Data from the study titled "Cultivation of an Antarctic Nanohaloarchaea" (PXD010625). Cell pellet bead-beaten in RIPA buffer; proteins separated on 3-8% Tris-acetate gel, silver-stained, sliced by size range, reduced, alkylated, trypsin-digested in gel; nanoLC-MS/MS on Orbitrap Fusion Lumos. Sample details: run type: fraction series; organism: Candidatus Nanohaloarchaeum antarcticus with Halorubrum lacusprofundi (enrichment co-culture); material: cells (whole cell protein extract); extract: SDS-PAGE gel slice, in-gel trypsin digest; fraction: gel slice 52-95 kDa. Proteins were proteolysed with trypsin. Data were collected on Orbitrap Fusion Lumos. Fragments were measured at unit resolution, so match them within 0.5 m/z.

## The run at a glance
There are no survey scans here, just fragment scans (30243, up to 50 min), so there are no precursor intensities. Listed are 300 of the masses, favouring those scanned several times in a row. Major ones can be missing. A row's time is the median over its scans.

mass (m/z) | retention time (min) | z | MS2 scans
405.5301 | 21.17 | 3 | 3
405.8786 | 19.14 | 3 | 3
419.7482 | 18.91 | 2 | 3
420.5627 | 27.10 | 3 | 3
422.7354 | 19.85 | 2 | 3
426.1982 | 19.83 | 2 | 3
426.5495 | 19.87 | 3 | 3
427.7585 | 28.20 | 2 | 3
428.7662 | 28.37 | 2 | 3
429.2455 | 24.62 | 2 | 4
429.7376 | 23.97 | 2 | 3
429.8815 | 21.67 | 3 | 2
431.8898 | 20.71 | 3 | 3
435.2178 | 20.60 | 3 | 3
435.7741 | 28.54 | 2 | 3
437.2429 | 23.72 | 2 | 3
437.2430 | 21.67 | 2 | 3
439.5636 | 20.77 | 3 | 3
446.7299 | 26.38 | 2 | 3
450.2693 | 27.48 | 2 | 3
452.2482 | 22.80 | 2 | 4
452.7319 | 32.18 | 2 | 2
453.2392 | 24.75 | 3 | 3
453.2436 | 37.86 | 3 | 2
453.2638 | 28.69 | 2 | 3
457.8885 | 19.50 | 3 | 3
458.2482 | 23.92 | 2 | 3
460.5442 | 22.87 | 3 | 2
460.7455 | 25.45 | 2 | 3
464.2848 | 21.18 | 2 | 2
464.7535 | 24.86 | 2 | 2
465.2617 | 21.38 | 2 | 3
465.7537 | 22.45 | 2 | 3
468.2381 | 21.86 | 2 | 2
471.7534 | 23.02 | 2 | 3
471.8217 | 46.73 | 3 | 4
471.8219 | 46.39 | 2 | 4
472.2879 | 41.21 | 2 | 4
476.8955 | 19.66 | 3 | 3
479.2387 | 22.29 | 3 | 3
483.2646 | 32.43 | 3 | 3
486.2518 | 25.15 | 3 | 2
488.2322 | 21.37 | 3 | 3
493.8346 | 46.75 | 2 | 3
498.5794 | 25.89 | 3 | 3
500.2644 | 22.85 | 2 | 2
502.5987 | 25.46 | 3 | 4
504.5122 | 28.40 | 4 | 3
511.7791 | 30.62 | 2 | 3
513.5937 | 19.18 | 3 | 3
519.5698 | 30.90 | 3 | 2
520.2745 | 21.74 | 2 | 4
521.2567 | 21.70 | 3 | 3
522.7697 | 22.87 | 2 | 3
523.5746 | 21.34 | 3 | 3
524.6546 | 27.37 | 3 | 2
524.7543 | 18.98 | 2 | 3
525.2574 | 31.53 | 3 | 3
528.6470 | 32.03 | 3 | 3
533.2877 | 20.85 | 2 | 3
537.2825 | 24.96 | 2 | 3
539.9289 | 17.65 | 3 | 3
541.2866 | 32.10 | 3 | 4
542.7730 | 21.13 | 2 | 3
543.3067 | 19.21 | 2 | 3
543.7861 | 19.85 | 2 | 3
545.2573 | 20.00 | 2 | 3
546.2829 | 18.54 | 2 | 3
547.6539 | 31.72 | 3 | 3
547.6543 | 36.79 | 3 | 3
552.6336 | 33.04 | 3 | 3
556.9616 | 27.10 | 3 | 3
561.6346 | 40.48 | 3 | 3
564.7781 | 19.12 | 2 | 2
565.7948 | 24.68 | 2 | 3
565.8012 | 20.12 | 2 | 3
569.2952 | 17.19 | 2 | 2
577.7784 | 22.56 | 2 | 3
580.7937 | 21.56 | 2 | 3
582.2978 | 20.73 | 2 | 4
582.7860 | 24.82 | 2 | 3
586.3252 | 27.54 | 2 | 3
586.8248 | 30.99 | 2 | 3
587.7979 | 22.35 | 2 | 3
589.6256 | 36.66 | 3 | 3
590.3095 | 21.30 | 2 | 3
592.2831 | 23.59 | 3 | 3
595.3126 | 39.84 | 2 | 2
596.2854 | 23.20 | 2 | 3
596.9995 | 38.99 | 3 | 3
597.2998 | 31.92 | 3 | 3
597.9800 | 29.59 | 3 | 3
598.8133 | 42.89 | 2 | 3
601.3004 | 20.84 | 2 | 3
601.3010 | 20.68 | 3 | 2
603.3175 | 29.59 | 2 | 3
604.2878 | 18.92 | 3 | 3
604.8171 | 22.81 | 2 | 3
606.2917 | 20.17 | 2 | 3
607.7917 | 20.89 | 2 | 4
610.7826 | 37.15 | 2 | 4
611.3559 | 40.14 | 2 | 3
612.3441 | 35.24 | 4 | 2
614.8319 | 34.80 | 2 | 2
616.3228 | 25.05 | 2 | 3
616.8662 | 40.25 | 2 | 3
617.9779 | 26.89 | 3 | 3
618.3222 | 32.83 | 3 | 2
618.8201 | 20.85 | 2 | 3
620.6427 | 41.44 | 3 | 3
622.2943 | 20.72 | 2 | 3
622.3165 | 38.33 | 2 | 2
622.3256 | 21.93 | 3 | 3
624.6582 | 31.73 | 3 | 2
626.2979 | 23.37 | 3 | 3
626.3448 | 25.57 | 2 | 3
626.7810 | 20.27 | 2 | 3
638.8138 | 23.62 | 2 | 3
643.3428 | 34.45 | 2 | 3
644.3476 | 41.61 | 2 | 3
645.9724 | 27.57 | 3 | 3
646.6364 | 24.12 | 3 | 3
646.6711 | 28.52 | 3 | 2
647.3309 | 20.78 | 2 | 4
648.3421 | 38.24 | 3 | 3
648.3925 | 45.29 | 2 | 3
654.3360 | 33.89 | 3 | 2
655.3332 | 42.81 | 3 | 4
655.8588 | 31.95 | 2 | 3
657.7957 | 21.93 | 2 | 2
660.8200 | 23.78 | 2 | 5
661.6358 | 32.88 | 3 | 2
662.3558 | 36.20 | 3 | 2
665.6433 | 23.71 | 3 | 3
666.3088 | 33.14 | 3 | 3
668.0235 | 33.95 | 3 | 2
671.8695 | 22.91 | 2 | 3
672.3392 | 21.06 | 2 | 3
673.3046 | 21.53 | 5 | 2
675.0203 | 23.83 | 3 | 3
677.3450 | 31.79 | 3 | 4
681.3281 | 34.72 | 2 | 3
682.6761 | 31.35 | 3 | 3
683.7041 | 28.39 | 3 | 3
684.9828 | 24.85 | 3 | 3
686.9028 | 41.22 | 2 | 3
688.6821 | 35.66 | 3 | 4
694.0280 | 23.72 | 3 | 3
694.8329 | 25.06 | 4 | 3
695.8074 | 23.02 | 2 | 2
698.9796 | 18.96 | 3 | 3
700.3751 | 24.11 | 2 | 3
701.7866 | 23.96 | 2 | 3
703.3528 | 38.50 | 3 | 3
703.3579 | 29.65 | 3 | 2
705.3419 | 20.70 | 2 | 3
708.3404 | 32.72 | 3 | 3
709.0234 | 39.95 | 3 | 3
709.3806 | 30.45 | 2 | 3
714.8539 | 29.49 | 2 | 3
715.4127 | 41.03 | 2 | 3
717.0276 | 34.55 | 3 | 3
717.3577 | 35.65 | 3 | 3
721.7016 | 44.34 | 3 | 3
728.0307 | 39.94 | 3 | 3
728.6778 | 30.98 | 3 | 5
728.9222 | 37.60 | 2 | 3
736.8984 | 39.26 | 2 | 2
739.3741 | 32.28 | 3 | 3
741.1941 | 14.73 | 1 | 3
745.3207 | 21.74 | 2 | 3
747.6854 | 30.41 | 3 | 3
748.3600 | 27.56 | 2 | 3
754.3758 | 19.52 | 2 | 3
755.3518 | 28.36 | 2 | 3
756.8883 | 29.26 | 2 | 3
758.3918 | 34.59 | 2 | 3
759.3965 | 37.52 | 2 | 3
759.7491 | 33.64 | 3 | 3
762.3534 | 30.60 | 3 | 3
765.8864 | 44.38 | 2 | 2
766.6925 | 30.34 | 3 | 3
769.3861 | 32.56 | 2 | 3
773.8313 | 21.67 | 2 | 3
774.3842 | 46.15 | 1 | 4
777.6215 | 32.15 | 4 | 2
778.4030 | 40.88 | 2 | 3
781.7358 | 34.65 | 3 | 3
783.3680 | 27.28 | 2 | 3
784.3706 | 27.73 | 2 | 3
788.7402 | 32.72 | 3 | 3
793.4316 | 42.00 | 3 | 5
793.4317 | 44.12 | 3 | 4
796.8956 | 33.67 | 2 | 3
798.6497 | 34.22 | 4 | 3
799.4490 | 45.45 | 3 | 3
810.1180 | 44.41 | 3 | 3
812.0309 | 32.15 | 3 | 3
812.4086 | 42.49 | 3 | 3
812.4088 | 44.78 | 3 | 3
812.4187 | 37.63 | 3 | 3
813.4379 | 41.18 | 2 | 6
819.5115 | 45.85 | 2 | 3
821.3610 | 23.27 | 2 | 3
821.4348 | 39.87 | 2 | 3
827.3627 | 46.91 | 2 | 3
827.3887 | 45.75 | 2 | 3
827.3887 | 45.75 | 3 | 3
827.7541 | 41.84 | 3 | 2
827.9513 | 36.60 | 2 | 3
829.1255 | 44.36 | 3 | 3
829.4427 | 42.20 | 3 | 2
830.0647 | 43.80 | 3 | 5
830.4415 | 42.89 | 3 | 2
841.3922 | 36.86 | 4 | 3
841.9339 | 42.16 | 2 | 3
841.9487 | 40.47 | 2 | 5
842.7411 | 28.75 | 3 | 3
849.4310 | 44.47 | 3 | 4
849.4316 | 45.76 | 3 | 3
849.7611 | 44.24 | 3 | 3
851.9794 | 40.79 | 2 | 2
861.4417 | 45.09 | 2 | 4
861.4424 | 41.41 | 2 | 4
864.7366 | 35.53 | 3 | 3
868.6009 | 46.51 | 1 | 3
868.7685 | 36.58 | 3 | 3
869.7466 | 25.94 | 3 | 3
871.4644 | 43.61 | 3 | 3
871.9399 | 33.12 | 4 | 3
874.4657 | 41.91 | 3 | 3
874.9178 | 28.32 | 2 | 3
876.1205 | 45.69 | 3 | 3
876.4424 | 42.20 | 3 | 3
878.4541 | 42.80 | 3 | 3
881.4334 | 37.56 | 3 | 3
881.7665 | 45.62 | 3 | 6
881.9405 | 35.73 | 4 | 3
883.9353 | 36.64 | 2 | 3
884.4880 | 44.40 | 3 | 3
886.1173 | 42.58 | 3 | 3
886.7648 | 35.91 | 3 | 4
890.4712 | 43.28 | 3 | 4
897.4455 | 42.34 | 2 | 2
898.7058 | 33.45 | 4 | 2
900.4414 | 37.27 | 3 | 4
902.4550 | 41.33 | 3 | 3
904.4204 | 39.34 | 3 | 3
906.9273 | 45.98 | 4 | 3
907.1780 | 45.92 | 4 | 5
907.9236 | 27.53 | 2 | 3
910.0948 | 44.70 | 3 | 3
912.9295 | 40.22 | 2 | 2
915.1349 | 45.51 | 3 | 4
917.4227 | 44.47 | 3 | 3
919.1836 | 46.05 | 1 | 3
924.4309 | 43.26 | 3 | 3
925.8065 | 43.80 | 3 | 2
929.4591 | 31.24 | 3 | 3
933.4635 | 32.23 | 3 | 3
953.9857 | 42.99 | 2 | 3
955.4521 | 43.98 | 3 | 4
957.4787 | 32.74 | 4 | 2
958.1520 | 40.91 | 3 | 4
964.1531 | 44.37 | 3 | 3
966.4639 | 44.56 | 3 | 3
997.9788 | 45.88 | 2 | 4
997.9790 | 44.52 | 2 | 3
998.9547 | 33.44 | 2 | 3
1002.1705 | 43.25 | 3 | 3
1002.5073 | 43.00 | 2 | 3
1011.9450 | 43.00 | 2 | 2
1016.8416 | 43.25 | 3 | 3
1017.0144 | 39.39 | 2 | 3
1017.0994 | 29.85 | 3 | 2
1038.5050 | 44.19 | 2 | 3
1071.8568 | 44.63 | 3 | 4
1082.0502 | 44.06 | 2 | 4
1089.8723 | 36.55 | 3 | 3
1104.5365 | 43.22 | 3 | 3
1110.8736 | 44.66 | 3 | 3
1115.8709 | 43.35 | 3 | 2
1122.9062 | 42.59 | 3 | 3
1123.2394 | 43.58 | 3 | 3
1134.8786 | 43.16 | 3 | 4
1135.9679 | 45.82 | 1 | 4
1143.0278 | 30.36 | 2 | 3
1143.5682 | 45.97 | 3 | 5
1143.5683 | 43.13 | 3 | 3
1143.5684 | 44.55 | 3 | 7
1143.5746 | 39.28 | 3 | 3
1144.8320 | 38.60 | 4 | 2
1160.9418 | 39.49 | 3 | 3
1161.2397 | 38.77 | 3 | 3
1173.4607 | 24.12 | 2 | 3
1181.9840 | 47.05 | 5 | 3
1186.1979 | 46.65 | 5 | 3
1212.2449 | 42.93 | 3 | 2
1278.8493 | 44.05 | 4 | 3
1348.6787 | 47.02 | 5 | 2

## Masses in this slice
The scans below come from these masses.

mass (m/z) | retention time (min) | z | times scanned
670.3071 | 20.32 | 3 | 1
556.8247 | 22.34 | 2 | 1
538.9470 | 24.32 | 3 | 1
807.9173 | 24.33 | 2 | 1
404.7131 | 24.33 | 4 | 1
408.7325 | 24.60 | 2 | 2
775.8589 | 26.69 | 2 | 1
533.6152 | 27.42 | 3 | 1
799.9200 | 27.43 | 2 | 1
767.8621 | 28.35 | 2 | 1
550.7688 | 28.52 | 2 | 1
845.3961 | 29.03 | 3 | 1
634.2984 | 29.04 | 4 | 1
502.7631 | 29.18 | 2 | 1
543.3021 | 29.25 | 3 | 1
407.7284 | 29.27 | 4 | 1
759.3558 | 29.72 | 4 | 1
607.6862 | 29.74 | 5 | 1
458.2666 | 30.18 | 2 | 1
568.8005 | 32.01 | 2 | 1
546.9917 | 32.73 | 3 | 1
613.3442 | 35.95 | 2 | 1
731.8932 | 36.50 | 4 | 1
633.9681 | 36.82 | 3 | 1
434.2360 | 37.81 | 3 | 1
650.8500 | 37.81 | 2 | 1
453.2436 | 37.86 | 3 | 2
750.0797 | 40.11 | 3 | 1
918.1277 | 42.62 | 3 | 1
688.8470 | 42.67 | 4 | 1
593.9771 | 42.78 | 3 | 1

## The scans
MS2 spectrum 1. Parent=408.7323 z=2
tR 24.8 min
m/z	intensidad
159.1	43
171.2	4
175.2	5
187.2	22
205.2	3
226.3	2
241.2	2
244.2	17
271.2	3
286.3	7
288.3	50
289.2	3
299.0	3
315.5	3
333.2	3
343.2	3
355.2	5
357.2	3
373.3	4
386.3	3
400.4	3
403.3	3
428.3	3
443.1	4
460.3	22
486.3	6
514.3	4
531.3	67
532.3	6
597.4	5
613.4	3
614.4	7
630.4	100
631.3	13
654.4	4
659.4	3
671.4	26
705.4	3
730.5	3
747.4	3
Likeliest peptide: SVVAGDLR, probability 99%
Peak annotations:
630.4 y6
531.3 y5
288.3 y2
159.1 a2
460.3 y4
187.2 b2
631.3 y6 isotope
286.3 b3
532.3 y5 isotope
175.2 y1
514.3 y5-NH3
403.3 y3
271.2 y2-NH3
613.4 y6-NH3
357.2 b4

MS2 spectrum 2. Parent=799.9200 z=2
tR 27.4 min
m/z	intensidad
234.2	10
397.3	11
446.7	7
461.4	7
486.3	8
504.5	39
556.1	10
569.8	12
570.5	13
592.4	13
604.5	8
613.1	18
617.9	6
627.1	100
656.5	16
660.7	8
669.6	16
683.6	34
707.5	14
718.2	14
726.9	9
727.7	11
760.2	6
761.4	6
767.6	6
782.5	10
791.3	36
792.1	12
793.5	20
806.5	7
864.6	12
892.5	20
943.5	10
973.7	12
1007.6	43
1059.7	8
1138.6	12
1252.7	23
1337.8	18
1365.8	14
Likeliest peptide: ARLESVHVDMNISK, probability 99%
Peak annotations:
627.1 b11²⁺
1007.6 b9
504.5 b9²⁺
791.3 precursor-H2O²⁺
683.6 b12²⁺
1252.7 b11
892.5 b8
793.5 b7
1337.8 a12
656.5 b6
1365.8 b12
707.5 y6
592.4 y5
1138.6 b10
864.6 a8
397.3 b7²⁺
943.5 y8
234.2 y2
806.5 y7
446.7 b8²⁺
461.4 y4
617.9 b11-H2O²⁺

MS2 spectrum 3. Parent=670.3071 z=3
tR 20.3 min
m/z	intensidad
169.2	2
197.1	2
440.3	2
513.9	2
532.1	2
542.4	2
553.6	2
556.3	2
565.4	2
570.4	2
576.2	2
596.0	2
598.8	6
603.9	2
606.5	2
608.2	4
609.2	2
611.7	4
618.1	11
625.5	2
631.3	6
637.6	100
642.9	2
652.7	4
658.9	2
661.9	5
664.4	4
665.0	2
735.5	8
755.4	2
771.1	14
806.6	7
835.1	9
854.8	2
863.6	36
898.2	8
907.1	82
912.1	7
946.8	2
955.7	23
Likeliest peptide: VPSGGAAEAGADRDEGEHGAR, probability 99%
Peak annotations:
637.6 y20³⁺
907.1 y19²⁺
863.6 y18²⁺
955.7 y20²⁺
771.1 y15²⁺
835.1 y17²⁺
735.5 y14²⁺
806.6 y16²⁺
661.9 y13-H2O²⁺
608.2 y6-H2O
664.4 precursor-H2O³⁺
169.2 a2
513.9 y9²⁺
440.3 y4

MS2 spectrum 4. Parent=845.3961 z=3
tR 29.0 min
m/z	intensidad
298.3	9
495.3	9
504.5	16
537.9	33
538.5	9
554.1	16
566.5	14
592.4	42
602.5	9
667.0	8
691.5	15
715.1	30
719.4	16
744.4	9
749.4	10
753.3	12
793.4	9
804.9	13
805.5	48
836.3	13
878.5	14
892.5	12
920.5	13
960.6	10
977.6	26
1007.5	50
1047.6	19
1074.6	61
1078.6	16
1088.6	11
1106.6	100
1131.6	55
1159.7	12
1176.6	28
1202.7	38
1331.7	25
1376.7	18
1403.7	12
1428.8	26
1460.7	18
Likeliest peptide: TIEMHHEEVPEAGPGDNVGFNVR, probability 99%
Peak annotations:
1106.6 b9
1074.6 y10
1131.6 y11
1007.5 b8
805.5 y7
592.4 y5
1202.7 y12
537.9 y10²⁺
715.1 y14²⁺
1428.8 y14
977.6 y9
1331.7 y13
1460.7 b13
1078.6 a9
504.5 b8²⁺
554.1 b9²⁺
691.5 y6
566.5 y11²⁺
878.5 b7
920.5 y8
1403.7 b12
1088.6 b9-H2O
749.4 b6
960.6 y9-NH3
667.0 b11²⁺

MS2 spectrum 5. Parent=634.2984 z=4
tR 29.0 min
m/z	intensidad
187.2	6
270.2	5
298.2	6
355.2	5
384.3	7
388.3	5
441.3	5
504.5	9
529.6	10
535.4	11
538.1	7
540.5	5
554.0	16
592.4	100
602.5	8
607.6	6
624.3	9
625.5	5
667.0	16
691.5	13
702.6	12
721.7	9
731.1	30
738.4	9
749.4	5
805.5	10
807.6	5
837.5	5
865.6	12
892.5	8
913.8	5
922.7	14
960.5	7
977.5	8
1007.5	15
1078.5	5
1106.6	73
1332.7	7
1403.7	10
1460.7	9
The same neutral mass as scan 4, in a different charge state and at about the same time. Shared peaks include that scan's b11²⁺, b12, b13, y5, y6, y7, y9 and y10²⁺.
Likeliest peptide: TIEMHHEEVPEAGPGDNVGFNVR, probability 99%
Peak annotations:
592.4 y5
1106.6 b9
731.1 b13²⁺
667.0 b11²⁺
554.0 b9²⁺
1007.5 b8
922.7 b17²⁺
691.5 y6
865.6 b16²⁺
702.6 b12²⁺
535.4 y4
1403.7 b12
805.5 y7
504.5 b8²⁺
1460.7 b13
977.5 y9
1332.7 b11
960.5 y9-NH3
538.1 y10²⁺
187.2 a2
1078.5 a9
388.3 y3
749.4 b6

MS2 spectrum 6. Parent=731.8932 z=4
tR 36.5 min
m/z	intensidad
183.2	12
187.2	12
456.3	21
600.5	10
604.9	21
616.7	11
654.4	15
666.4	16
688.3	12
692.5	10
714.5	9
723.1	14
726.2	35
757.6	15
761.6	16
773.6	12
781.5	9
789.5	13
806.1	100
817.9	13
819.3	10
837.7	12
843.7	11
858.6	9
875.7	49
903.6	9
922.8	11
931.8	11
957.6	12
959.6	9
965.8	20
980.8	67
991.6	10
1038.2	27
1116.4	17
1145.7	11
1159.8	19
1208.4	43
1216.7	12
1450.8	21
Likeliest peptide: SVIPLPSGVDPIDIAPHADAGITAYHAVK, probability 99%
Peak annotations:
806.1 y24³⁺
980.8 y19²⁺
875.7 y17²⁺
1208.4 y24²⁺
726.2 y14²⁺
1038.2 y20²⁺
1450.8 y14
1159.8 y23²⁺
1116.4 y22²⁺
761.6 y15²⁺
654.4 y19³⁺
817.9 y16²⁺
789.5 y7
773.6 y23³⁺
688.3 y6
187.2 b2
1216.7 y12
843.7 y25³⁺
1145.7 y11
692.5 y20³⁺
959.6 y9

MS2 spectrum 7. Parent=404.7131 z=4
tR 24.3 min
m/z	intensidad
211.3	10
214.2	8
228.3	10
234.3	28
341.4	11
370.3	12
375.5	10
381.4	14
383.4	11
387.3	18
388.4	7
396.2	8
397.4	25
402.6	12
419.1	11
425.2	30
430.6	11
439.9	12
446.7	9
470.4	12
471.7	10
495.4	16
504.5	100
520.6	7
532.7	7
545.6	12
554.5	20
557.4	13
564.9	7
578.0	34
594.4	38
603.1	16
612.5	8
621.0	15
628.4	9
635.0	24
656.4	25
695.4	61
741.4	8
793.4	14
Likeliest peptide: ARLESVHVDM[Oxidation]NISK at M+1, probability 99%
Peak annotations:
504.5 b9²⁺
578.0 b10²⁺
234.3 y2
397.4 b7²⁺
656.4 b6
635.0 b11²⁺
495.4 b9-H2O²⁺
793.4 b7
557.4 b5
470.4 b4
341.4 b3
228.3 b2
446.7 b8²⁺
628.4 a6

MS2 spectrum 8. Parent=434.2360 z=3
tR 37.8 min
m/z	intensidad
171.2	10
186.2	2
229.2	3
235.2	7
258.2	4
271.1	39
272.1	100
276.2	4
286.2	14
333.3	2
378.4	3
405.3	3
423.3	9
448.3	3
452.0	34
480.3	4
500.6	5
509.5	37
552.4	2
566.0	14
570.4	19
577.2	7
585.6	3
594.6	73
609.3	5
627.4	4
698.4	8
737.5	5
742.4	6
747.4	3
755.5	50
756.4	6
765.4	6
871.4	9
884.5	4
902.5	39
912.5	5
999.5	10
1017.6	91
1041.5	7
Likeliest peptide: LGIDFGKFFEK, probability 99%
Peak annotations:
1017.6 y8
594.6 y10²⁺
755.5 y6
902.5 y7
509.5 y8²⁺
452.0 y7²⁺
570.4 y4
566.0 y9²⁺
171.2 b2
999.5 y8-H2O
423.3 y3
698.4 y5
756.4 y6 isotope
737.5 y6-H2O
884.5 y7-H2O
276.2 y2
258.2 y2-H2O
378.4 y6²⁺
405.3 y3-H2O
552.4 y4-H2O

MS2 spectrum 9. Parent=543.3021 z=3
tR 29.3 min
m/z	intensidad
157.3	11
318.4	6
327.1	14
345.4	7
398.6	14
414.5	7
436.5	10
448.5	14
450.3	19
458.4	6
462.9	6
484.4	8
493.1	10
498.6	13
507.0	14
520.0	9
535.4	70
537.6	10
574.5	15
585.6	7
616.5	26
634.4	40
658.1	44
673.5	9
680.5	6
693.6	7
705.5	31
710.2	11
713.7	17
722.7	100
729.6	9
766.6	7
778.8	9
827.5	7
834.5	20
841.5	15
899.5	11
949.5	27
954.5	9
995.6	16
Likeliest peptide: AIEHREYLASIGLR, probability 99%
Peak annotations:
722.7 y12²⁺
658.1 y11²⁺
616.5 y6
450.3 b7²⁺
507.0 b8²⁺
157.3 a2 or y1-H2O
899.5 b7
537.6 precursor-H2O³⁺
729.6 y7
520.0 y13³⁺
345.4 y3
458.4 y4

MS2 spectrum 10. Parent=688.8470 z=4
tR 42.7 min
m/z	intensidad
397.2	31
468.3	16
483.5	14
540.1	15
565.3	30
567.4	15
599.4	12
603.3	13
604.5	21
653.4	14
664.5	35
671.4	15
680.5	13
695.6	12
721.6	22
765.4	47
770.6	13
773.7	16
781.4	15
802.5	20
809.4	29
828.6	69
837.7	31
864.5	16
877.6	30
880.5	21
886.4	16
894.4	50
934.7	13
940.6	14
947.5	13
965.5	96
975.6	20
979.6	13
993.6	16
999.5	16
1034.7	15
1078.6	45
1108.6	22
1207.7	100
Likeliest peptide: VDLAPHGFQLEPALDALAETVSDDTK, probability 90%
Peak annotations:
1207.7 b11
965.5 y9 or b9
765.4 y7
1078.6 y10 or b10
664.5 y6
837.7 y16²⁺ or b16²⁺
565.3 y5
809.4 a8 or y23³⁺
604.5 b11²⁺
802.5 b15²⁺
773.7 y15²⁺
468.3 a5
540.1 b10²⁺ or y10²⁺
483.5 b9²⁺ or y9²⁺
947.5 b9-H2O or y9-H2O

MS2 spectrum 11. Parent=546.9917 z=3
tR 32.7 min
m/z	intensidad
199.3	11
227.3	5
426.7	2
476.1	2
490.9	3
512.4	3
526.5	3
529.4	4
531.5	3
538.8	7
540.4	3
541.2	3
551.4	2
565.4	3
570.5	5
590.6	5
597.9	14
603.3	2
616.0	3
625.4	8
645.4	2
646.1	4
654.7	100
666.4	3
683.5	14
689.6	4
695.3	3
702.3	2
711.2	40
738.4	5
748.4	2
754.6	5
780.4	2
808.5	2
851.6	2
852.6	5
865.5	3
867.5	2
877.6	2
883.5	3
Likeliest peptide: GVLMVGPPGTGKTLLAK, probability 30%
Peak annotations:
654.7 b14²⁺
711.2 b15²⁺
597.9 b13²⁺
570.5 y12²⁺
808.5 b9

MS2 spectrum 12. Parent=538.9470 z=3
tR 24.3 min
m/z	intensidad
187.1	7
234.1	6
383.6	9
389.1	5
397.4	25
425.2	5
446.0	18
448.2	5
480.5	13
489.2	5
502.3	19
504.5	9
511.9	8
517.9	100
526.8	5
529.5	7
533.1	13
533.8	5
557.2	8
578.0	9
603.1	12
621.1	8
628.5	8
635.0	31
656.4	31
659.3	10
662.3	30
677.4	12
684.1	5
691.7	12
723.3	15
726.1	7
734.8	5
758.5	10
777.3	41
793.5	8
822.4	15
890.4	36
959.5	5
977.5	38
Compared with scan 2, the neutral mass is about 15.99 Da heavier. The peaks in common include that scan's b6, b7, b7²⁺, b9²⁺ and y2. Moved by the same mass, divided by the ion's charge: that scan's b11²⁺ to 635.0, b12²⁺ to 691.7, y6 to 723.3, y7 to 822.4, y8 to 959.5.
Likeliest peptide: ARLESVHVDM[Oxidation]NISK, probability 99%
Peak annotations:
635.0 b11²⁺
656.4 b6
397.4 b7²⁺
723.3 y6
822.4 y7
533.1 precursor-H2O³⁺
480.5 y8²⁺
691.7 b12²⁺
578.0 b10²⁺
504.5 b9²⁺
628.5 a6
793.5 b7
557.2 b5
726.1 b13-H2O²⁺
234.1 y2
959.5 y8
734.8 b13²⁺

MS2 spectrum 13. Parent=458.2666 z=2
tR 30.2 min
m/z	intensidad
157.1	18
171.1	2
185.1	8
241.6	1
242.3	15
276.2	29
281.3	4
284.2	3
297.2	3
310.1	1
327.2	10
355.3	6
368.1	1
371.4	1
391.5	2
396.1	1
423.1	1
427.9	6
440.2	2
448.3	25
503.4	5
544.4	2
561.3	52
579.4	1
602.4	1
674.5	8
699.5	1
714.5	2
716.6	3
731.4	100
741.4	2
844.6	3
Likeliest peptide: ALGLIGDTR, probability 99%
Peak annotations:
731.4 y7
561.3 y5
276.2 y2
448.3 y4
157.1 a2 or y1-H2O
242.3 b3
327.2 a4
185.1 b2
674.5 y6
355.3 b4
281.3 y5²⁺
844.6 y8
714.5 y7-NH3
741.4 b8

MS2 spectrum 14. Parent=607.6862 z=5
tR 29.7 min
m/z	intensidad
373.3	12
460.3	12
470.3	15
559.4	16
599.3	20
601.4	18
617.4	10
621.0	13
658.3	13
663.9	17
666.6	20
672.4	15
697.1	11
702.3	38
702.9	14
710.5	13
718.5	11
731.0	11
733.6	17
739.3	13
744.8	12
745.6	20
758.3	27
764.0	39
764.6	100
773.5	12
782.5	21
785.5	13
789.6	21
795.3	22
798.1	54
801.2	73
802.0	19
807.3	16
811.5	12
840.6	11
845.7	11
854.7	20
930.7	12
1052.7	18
Likeliest peptide: VDGTPFQGEDEEELRGGLEEHGFKSSGK, probability 90%
Peak annotations:
801.2 y15²⁺ or y22-H2O³⁺
764.0 y21³⁺
702.3 y19³⁺
599.3 b6-H2O
1052.7 y19²⁺
663.9 y18³⁺
470.3 b5
621.0 y17³⁺
785.5 b8-NH3
710.5 y7
373.3 b4
930.7 y17²⁺
617.4 b6

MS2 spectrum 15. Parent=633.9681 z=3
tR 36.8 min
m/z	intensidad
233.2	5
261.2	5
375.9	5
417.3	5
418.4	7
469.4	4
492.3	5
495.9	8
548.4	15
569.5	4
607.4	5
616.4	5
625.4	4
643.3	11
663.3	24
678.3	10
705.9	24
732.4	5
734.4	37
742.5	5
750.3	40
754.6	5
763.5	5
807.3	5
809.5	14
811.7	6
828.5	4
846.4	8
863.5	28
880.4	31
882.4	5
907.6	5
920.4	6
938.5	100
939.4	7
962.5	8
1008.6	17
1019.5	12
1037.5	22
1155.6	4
Likeliest peptide: GYKGDNDLVGFADMLER, probability 99%
Peak annotations:
938.5 y8
750.3 b7
734.4 y6
863.5 b8 or b16²⁺
663.3 y5
1037.5 y9
548.4 y4
1019.5 b10
846.4 b8-NH3
962.5 b9
939.4 y8 isotope
920.4 y8-H2O
375.9 b7²⁺
732.4 b7-H2O
607.4 a6
417.3 y3
742.5 b14²⁺
261.2 b5²⁺

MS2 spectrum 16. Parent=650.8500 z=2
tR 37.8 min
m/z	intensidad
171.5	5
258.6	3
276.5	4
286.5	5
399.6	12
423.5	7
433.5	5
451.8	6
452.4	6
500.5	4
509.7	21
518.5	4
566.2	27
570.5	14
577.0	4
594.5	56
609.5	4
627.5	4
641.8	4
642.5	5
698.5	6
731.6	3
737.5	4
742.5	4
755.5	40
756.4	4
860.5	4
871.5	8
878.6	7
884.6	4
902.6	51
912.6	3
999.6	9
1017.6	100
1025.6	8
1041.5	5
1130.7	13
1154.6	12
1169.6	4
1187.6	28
The same neutral mass as scan 8, at another charge and at about the same time. The peaks in common include scan 8's y5, y6, y7, y7²⁺, y8, y8²⁺, y9²⁺ and y10²⁺.
Likeliest peptide: LGIDFGKFFEK, probability 99%
Peak annotations:
1017.6 y8
594.5 y10²⁺
902.6 y7
755.5 y6
1187.6 y10
566.2 y9²⁺
509.7 y8²⁺
570.5 y4
1130.7 y9
1154.6 b10
999.6 y8-H2O
1025.6 b9
423.5 y3
878.6 b8
698.5 y5
451.8 y7²⁺
860.5 b8-H2O
518.5 a5
756.4 y6 isotope
1169.6 y10-H2O
884.6 y7-H2O
737.5 y6-H2O
641.8 precursor-H2O²⁺
731.6 b7

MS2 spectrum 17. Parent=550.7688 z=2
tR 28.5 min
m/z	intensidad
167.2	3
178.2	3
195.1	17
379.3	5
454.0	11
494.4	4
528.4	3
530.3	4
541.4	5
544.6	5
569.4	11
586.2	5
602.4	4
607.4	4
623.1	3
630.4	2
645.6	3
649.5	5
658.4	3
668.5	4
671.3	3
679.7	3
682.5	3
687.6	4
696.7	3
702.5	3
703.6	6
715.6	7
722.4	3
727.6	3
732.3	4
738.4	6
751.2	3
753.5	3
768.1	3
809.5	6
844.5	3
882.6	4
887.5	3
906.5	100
Likeliest peptide: GHPAMLDGFR, probability 99%
Peak annotations:
906.5 y8
195.1 b2
454.0 y8²⁺
738.4 y6
809.5 y7
379.3 y3
167.2 a2
722.4 b7

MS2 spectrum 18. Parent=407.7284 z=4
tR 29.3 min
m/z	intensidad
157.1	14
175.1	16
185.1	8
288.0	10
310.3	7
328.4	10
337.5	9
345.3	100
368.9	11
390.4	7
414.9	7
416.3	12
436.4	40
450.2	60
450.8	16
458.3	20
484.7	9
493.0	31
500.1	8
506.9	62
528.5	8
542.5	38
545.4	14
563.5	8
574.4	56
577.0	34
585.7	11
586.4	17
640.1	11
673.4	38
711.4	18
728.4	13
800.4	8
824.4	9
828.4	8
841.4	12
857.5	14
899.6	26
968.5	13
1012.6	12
Same neutral mass as scan 9, at another charge and at about the same time. The peaks in common include that scan's b7, b7²⁺, b8²⁺, y3 and y4.
Likeliest peptide: AIEHREYLASIGLR, probability 99%
Peak annotations:
345.3 y3
506.9 b8²⁺
450.2 b7²⁺
542.5 b9²⁺
577.0 b10-H2O²⁺
899.6 b7
458.3 y4
175.1 y1
545.4 y5
157.1 a2 or y1-H2O
1012.6 b8
585.7 b10²⁺
368.9 b6²⁺
185.1 b2

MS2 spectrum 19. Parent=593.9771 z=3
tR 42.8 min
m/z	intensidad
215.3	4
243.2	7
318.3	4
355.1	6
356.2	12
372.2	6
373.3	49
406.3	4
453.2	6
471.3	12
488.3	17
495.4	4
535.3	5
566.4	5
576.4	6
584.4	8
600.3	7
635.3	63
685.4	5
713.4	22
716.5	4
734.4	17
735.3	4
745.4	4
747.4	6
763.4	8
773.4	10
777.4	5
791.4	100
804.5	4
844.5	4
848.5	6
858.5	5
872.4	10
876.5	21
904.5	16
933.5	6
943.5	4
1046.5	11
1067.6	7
Likeliest peptide: LEEVLEYLGVFDPTR, probability 99%
Peak annotations:
791.4 y7
635.3 y5
373.3 y3
713.4 b6
876.5 b7
488.3 y4
734.4 y6
904.5 y8
356.2 y3-NH3
471.3 b4
1046.5 b9
773.4 y7-H2O
584.4 b5
1067.6 y9
243.2 b2
372.2 b3
566.4 b5-H2O
685.4 a6
858.5 b7-H2O
495.4 b8²⁺
215.3 a2
735.3 y6 isotope
716.5 y6-H2O
318.3 y5²⁺

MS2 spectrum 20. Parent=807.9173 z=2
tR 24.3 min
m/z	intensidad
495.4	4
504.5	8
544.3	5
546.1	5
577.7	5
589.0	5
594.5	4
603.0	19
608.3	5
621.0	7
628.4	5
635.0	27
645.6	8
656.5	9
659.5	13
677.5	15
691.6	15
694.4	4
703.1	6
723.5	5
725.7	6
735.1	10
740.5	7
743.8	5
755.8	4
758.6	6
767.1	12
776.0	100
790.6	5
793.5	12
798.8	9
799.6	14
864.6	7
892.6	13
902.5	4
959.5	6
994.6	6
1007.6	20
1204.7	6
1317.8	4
The same neutral mass as scan 12, in a different charge state and at about the same time. Shared peaks include scan 12's b6, b7, b11²⁺, b12²⁺, b13²⁺, y6 and y8.
Likeliest peptide: ARLESVHVDM[Oxidation]NISK, probability 99%
Peak annotations:
635.0 b11²⁺
1007.6 b9
691.6 b12²⁺
892.6 b8
793.5 b7
735.1 b13²⁺
656.5 b6
798.8 precursor-H2O²⁺
864.6 a8
959.5 y8
608.3 y5
723.5 y6
628.4 a6
694.4 y12²⁺

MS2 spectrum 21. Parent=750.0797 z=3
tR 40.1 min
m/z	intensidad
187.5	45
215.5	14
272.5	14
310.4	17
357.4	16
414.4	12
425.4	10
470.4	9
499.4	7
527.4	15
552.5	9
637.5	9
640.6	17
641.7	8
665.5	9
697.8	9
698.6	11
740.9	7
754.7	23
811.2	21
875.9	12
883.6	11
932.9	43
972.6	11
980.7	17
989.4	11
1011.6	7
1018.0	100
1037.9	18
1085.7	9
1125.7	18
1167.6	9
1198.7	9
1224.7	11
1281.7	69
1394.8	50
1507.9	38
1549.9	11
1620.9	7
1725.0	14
Likeliest peptide: TLGINEIIIGVNKMDLVDYK, probability 99%
Peak annotations:
1018.0 y18²⁺
1281.7 y11
1394.8 y12
932.9 y16²⁺
1507.9 y13
754.7 y13²⁺
811.2 y14²⁺
1125.7 y9
310.4 y2 or y5-H2O²⁺
1725.0 b16
875.9 y15²⁺
989.4 y17²⁺
1224.7 y10
883.6 y7
425.4 y3
697.8 y12²⁺
637.5 y5
1620.9 y14
499.4 b5
1011.6 y8

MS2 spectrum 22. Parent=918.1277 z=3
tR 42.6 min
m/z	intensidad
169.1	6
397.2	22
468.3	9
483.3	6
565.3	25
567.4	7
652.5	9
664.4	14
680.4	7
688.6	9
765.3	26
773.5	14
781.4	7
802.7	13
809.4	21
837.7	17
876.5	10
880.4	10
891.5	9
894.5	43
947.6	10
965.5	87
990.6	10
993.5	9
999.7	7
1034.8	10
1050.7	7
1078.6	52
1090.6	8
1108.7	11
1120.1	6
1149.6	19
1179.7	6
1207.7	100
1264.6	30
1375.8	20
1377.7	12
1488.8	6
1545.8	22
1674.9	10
Same neutral mass as scan 10, in a different charge state and at about the same time. Recurring here: that scan's b11, b15²⁺, y5, y6, y7 and y15²⁺.
Likeliest peptide: VDLAPHGFQLEPALDALAETVSDDTK, probability 99%
Peak annotations:
1207.7 b11
965.5 y9
1078.6 y10
894.5 y8
1264.6 y12
765.3 y7
565.3 y5
1545.8 y15
809.4 y23³⁺ or a8
1375.8 b13
1149.6 y11
773.5 y15²⁺
664.4 y6
802.7 b15²⁺
1377.7 y13
1674.9 b16 or y16
947.6 b9-H2O
876.5 y8-H2O
688.6 b13²⁺
468.3 a5
680.4 y13-H2O²⁺
1050.7 a10
1179.7 a11
1488.8 b14
1120.1 y21-H2O²⁺

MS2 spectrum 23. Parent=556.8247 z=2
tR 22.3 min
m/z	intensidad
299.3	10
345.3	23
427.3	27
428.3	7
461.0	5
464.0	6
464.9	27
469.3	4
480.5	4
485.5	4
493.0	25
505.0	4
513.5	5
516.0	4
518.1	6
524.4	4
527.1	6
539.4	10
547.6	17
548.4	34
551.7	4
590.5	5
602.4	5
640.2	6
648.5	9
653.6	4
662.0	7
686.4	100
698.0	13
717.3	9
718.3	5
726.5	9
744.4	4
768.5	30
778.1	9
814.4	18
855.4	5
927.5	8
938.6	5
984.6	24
Likeliest peptide: KGLKPEDIGR, probability 99%
Peak annotations:
686.4 y6
768.5 b7
427.3 b4
493.0 y9²⁺
984.6 y9
345.3 y3
814.4 y7
299.3 b3
927.5 y8
428.3 b4 isotope
938.6 b9
524.4 b5
653.6 b6

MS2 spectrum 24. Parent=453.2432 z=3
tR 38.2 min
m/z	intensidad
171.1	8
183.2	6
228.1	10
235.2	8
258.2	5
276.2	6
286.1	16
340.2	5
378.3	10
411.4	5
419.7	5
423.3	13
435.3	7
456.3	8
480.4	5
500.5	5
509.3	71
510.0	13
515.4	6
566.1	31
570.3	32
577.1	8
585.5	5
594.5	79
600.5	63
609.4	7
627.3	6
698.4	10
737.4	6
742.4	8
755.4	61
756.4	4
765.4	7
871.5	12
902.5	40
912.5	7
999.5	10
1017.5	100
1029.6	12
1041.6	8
Relative to scan 8, this peptide measures about 57.02 Da heavier. Recurring here: scan 8's y5, y6, y6²⁺, y7, y8, y8²⁺, y9²⁺ and y10²⁺. Shifted by that mass: that scan's b2 to 228.1.
Likeliest peptide: [Carbamidomethyl]-LGIDFGKFFEK, probability 80%
Peak annotations:
1017.5 y8
594.5 y10²⁺
509.3 y8²⁺
755.4 y6
902.5 y7
570.3 y4
566.1 y9²⁺
286.1 y4²⁺
423.3 y3
999.5 y8-H2O
378.3 y6²⁺
698.4 y5
228.1 b2
171.1 b1
456.3 b4
737.4 y6-H2O
276.2 y2
258.2 y2-H2O
756.4 y6 isotope

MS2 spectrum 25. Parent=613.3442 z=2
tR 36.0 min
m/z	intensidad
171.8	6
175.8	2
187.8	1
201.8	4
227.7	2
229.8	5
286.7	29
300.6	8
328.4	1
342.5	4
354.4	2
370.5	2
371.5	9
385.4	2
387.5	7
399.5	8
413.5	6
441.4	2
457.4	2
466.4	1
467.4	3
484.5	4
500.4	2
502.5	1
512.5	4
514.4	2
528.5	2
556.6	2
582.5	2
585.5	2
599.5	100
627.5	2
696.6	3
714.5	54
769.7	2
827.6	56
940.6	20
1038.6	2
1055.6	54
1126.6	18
Likeliest peptide: VADLLDPDVLR, probability 99%
Peak annotations:
599.5 y5
827.6 y7
1055.6 y9
714.5 y6
940.6 y8
1126.6 y10
371.5 a4
399.5 b4
300.6 y5²⁺
387.5 y3
512.5 b5
582.5 y5-NH3
528.5 y9²⁺
627.5 b6
502.5 y4

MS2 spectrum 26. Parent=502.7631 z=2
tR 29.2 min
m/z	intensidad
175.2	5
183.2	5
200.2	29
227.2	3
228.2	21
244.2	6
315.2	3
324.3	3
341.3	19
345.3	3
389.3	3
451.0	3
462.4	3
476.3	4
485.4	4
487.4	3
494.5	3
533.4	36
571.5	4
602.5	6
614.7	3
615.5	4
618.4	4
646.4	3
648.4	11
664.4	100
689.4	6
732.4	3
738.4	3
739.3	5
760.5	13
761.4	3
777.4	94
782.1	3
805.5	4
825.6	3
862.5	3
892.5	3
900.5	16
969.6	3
Likeliest peptide: NLIMGSVDR, probability 99%
Peak annotations:
664.4 y6
777.4 y7
533.4 y5
200.2 a2
228.2 b2
341.3 b3
760.5 y7-NH3
175.2 y1
476.3 y4
646.4 y6-H2O
324.3 b3-NH3
761.4 y7-NH3 isotope
389.3 y3

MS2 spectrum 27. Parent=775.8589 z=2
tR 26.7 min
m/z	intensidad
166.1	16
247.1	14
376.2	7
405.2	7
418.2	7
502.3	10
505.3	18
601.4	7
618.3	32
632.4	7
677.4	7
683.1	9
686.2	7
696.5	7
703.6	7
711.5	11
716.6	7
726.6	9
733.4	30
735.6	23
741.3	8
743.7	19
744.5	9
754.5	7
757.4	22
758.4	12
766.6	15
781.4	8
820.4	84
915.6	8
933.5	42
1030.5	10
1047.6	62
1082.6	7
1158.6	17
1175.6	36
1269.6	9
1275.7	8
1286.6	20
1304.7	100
Likeliest peptide: VM[Oxidation]EQNLSDLSGGER, probability 99%
Peak annotations:
1304.7 y12
820.4 y8
1047.6 y10
933.5 y9
1175.6 y11
618.3 y6 or b5
733.4 y7
1286.6 y12-H2O
505.3 y5
1158.6 y11-NH3
247.1 b2
1030.5 y10-NH3
726.6 y13²⁺
418.2 y4
703.6 a6
376.2 b3

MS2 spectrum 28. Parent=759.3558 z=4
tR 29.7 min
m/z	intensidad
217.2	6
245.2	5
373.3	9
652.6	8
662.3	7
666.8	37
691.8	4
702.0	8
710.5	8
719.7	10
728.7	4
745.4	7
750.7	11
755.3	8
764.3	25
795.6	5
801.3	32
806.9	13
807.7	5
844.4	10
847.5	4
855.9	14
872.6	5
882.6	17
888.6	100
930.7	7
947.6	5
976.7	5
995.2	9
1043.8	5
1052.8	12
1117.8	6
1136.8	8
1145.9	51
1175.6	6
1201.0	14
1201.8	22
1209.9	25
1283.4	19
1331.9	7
Same neutral mass as scan 14, in a different charge state and at about the same time. Recurring here: that scan's b4, y7, y17²⁺, y19²⁺, y19³⁺ and y21³⁺.
Likeliest peptide: VDGTPFQGEDEEELRGGLEEHGFKSSGK, probability 90%
Peak annotations:
1145.9 y21²⁺
666.8 y13²⁺
801.3 y15²⁺
1209.9 y22²⁺
764.3 y21³⁺
1283.4 y23²⁺
855.9 y23³⁺
1201.0 y22-H2O²⁺ or y22-NH3²⁺
806.9 y22³⁺
1052.8 y19²⁺
373.3 b4
995.2 y18²⁺
1136.8 y21-H2O²⁺ or y21-NH3²⁺
710.5 y7
702.0 y19³⁺
1331.9 y24²⁺
930.7 y17²⁺
745.4 b7
1175.6 b11
976.7 y9
847.5 y8

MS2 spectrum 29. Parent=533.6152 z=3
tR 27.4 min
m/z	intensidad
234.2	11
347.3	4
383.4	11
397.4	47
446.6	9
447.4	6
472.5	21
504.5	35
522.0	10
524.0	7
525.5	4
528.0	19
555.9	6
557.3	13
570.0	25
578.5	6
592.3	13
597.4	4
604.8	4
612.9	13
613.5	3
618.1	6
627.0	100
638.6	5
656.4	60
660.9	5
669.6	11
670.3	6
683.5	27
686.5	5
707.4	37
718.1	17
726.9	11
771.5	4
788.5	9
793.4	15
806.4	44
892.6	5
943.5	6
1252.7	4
The same neutral mass as scan 2, in a different charge state and at about the same time. Shared peaks include that scan's b11, b11²⁺, b12²⁺, y2, y5, y6, y7 and y8.
Likeliest peptide: ARLESVHVDMNISK, probability 99%
Peak annotations:
627.0 b11²⁺
656.4 b6
397.4 b7²⁺
806.4 y7
707.4 y6
504.5 b9²⁺
683.5 b12²⁺
570.0 b10²⁺
472.5 y8²⁺
528.0 precursor-H2O³⁺
718.1 b13-H2O²⁺
793.4 b7
592.3 y5
557.3 b5
726.9 b13²⁺
234.2 y2
522.0 y9²⁺
446.6 b8²⁺
788.5 y7-H2O
943.5 y8
686.5 y12²⁺
892.6 b8
1252.7 b11
347.3 y3

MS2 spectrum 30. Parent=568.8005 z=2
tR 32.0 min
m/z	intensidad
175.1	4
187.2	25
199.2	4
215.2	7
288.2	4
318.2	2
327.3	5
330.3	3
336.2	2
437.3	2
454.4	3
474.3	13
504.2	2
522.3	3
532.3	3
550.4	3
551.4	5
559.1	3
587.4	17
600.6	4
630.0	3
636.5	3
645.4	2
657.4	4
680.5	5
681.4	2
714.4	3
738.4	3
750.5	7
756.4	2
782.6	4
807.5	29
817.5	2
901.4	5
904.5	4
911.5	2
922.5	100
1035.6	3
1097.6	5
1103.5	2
Likeliest peptide: TLDGYIGEIR, probability 99%
Peak annotations:
922.5 y8
807.5 y7
187.2 a2
587.4 y5
474.3 y4
750.5 y6
215.2 b2
904.5 y8-H2O
175.1 y1
288.2 y2
1035.6 y9
522.3 a5
330.3 b3
532.3 b5-H2O
550.4 b5
645.4 b6-H2O

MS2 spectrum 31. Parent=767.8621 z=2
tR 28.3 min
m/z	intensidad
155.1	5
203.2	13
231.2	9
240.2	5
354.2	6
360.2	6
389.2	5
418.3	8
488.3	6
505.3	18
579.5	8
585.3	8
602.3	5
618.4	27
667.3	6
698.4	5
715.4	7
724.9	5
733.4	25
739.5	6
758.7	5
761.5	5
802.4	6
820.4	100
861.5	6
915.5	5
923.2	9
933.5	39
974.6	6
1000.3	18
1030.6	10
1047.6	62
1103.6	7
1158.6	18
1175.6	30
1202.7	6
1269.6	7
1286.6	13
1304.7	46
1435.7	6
Against scan 27, this peptide measures about 15.99 Da lighter. The peaks in common include that scan's y4, y5, y7, y8, y9, y10, y11 and y12. Shifted by that mass: scan 27's b2 to 231.2, b3 to 360.2.
Likeliest peptide: VMEQNLSDLSGGER, probability 99%
Peak annotations:
820.4 y8
1047.6 y10
1304.7 y12
933.5 y9
1175.6 y11
618.4 y6
733.4 y7
1158.6 y11-NH3
505.3 y5
203.2 a2
1286.6 y12-H2O
1030.6 b9
231.2 b2
418.3 y4
579.5 y11-H2O²⁺
585.3 b5-NH3
1435.7 y13
360.2 b3
602.3 b5
698.4 b6-NH3
915.5 y9-H2O

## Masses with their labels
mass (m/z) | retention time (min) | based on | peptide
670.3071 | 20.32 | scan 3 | VPSGGAAEAGADRDEGEHGAR
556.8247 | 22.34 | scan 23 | KGLKPEDIGR
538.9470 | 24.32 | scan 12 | ARLESVHVDM[Oxidation]NISK
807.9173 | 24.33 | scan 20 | ARLESVHVDM[Oxidation]NISK
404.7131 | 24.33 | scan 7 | ARLESVHVDM[Oxidation]NISK at M+1
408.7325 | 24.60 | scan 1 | SVVAGDLR
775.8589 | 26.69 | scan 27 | VM[Oxidation]EQNLSDLSGGER
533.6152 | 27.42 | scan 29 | ARLESVHVDMNISK
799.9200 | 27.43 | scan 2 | ARLESVHVDMNISK
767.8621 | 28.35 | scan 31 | VMEQNLSDLSGGER
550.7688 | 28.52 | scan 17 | GHPAMLDGFR
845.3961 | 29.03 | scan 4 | TIEMHHEEVPEAGPGDNVGFNVR
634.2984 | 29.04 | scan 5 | TIEMHHEEVPEAGPGDNVGFNVR
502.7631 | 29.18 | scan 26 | NLIMGSVDR
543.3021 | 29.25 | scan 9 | AIEHREYLASIGLR
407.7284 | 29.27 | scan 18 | AIEHREYLASIGLR
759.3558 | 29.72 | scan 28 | VDGTPFQGEDEEELRGGLEEHGFKSSGK
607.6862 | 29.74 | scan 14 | VDGTPFQGEDEEELRGGLEEHGFKSSGK
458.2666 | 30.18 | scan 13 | ALGLIGDTR
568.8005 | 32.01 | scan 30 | TLDGYIGEIR
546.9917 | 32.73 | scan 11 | GVLMVGPPGTGKTLLAK (only a guess)
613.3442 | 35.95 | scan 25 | VADLLDPDVLR
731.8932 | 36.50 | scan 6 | SVIPLPSGVDPIDIAPHADAGITAYHAVK
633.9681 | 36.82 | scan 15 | GYKGDNDLVGFADMLER
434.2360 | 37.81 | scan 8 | LGIDFGKFFEK
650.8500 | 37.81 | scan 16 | LGIDFGKFFEK
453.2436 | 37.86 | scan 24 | [Carbamidomethyl]-LGIDFGKFFEK (uncertain)
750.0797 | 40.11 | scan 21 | TLGINEIIIGVNKMDLVDYK
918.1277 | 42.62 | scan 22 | VDLAPHGFQLEPALDALAETVSDDTK
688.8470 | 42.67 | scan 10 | VDLAPHGFQLEPALDALAETVSDDTK
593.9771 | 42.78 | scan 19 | LEEVLEYLGVFDPTR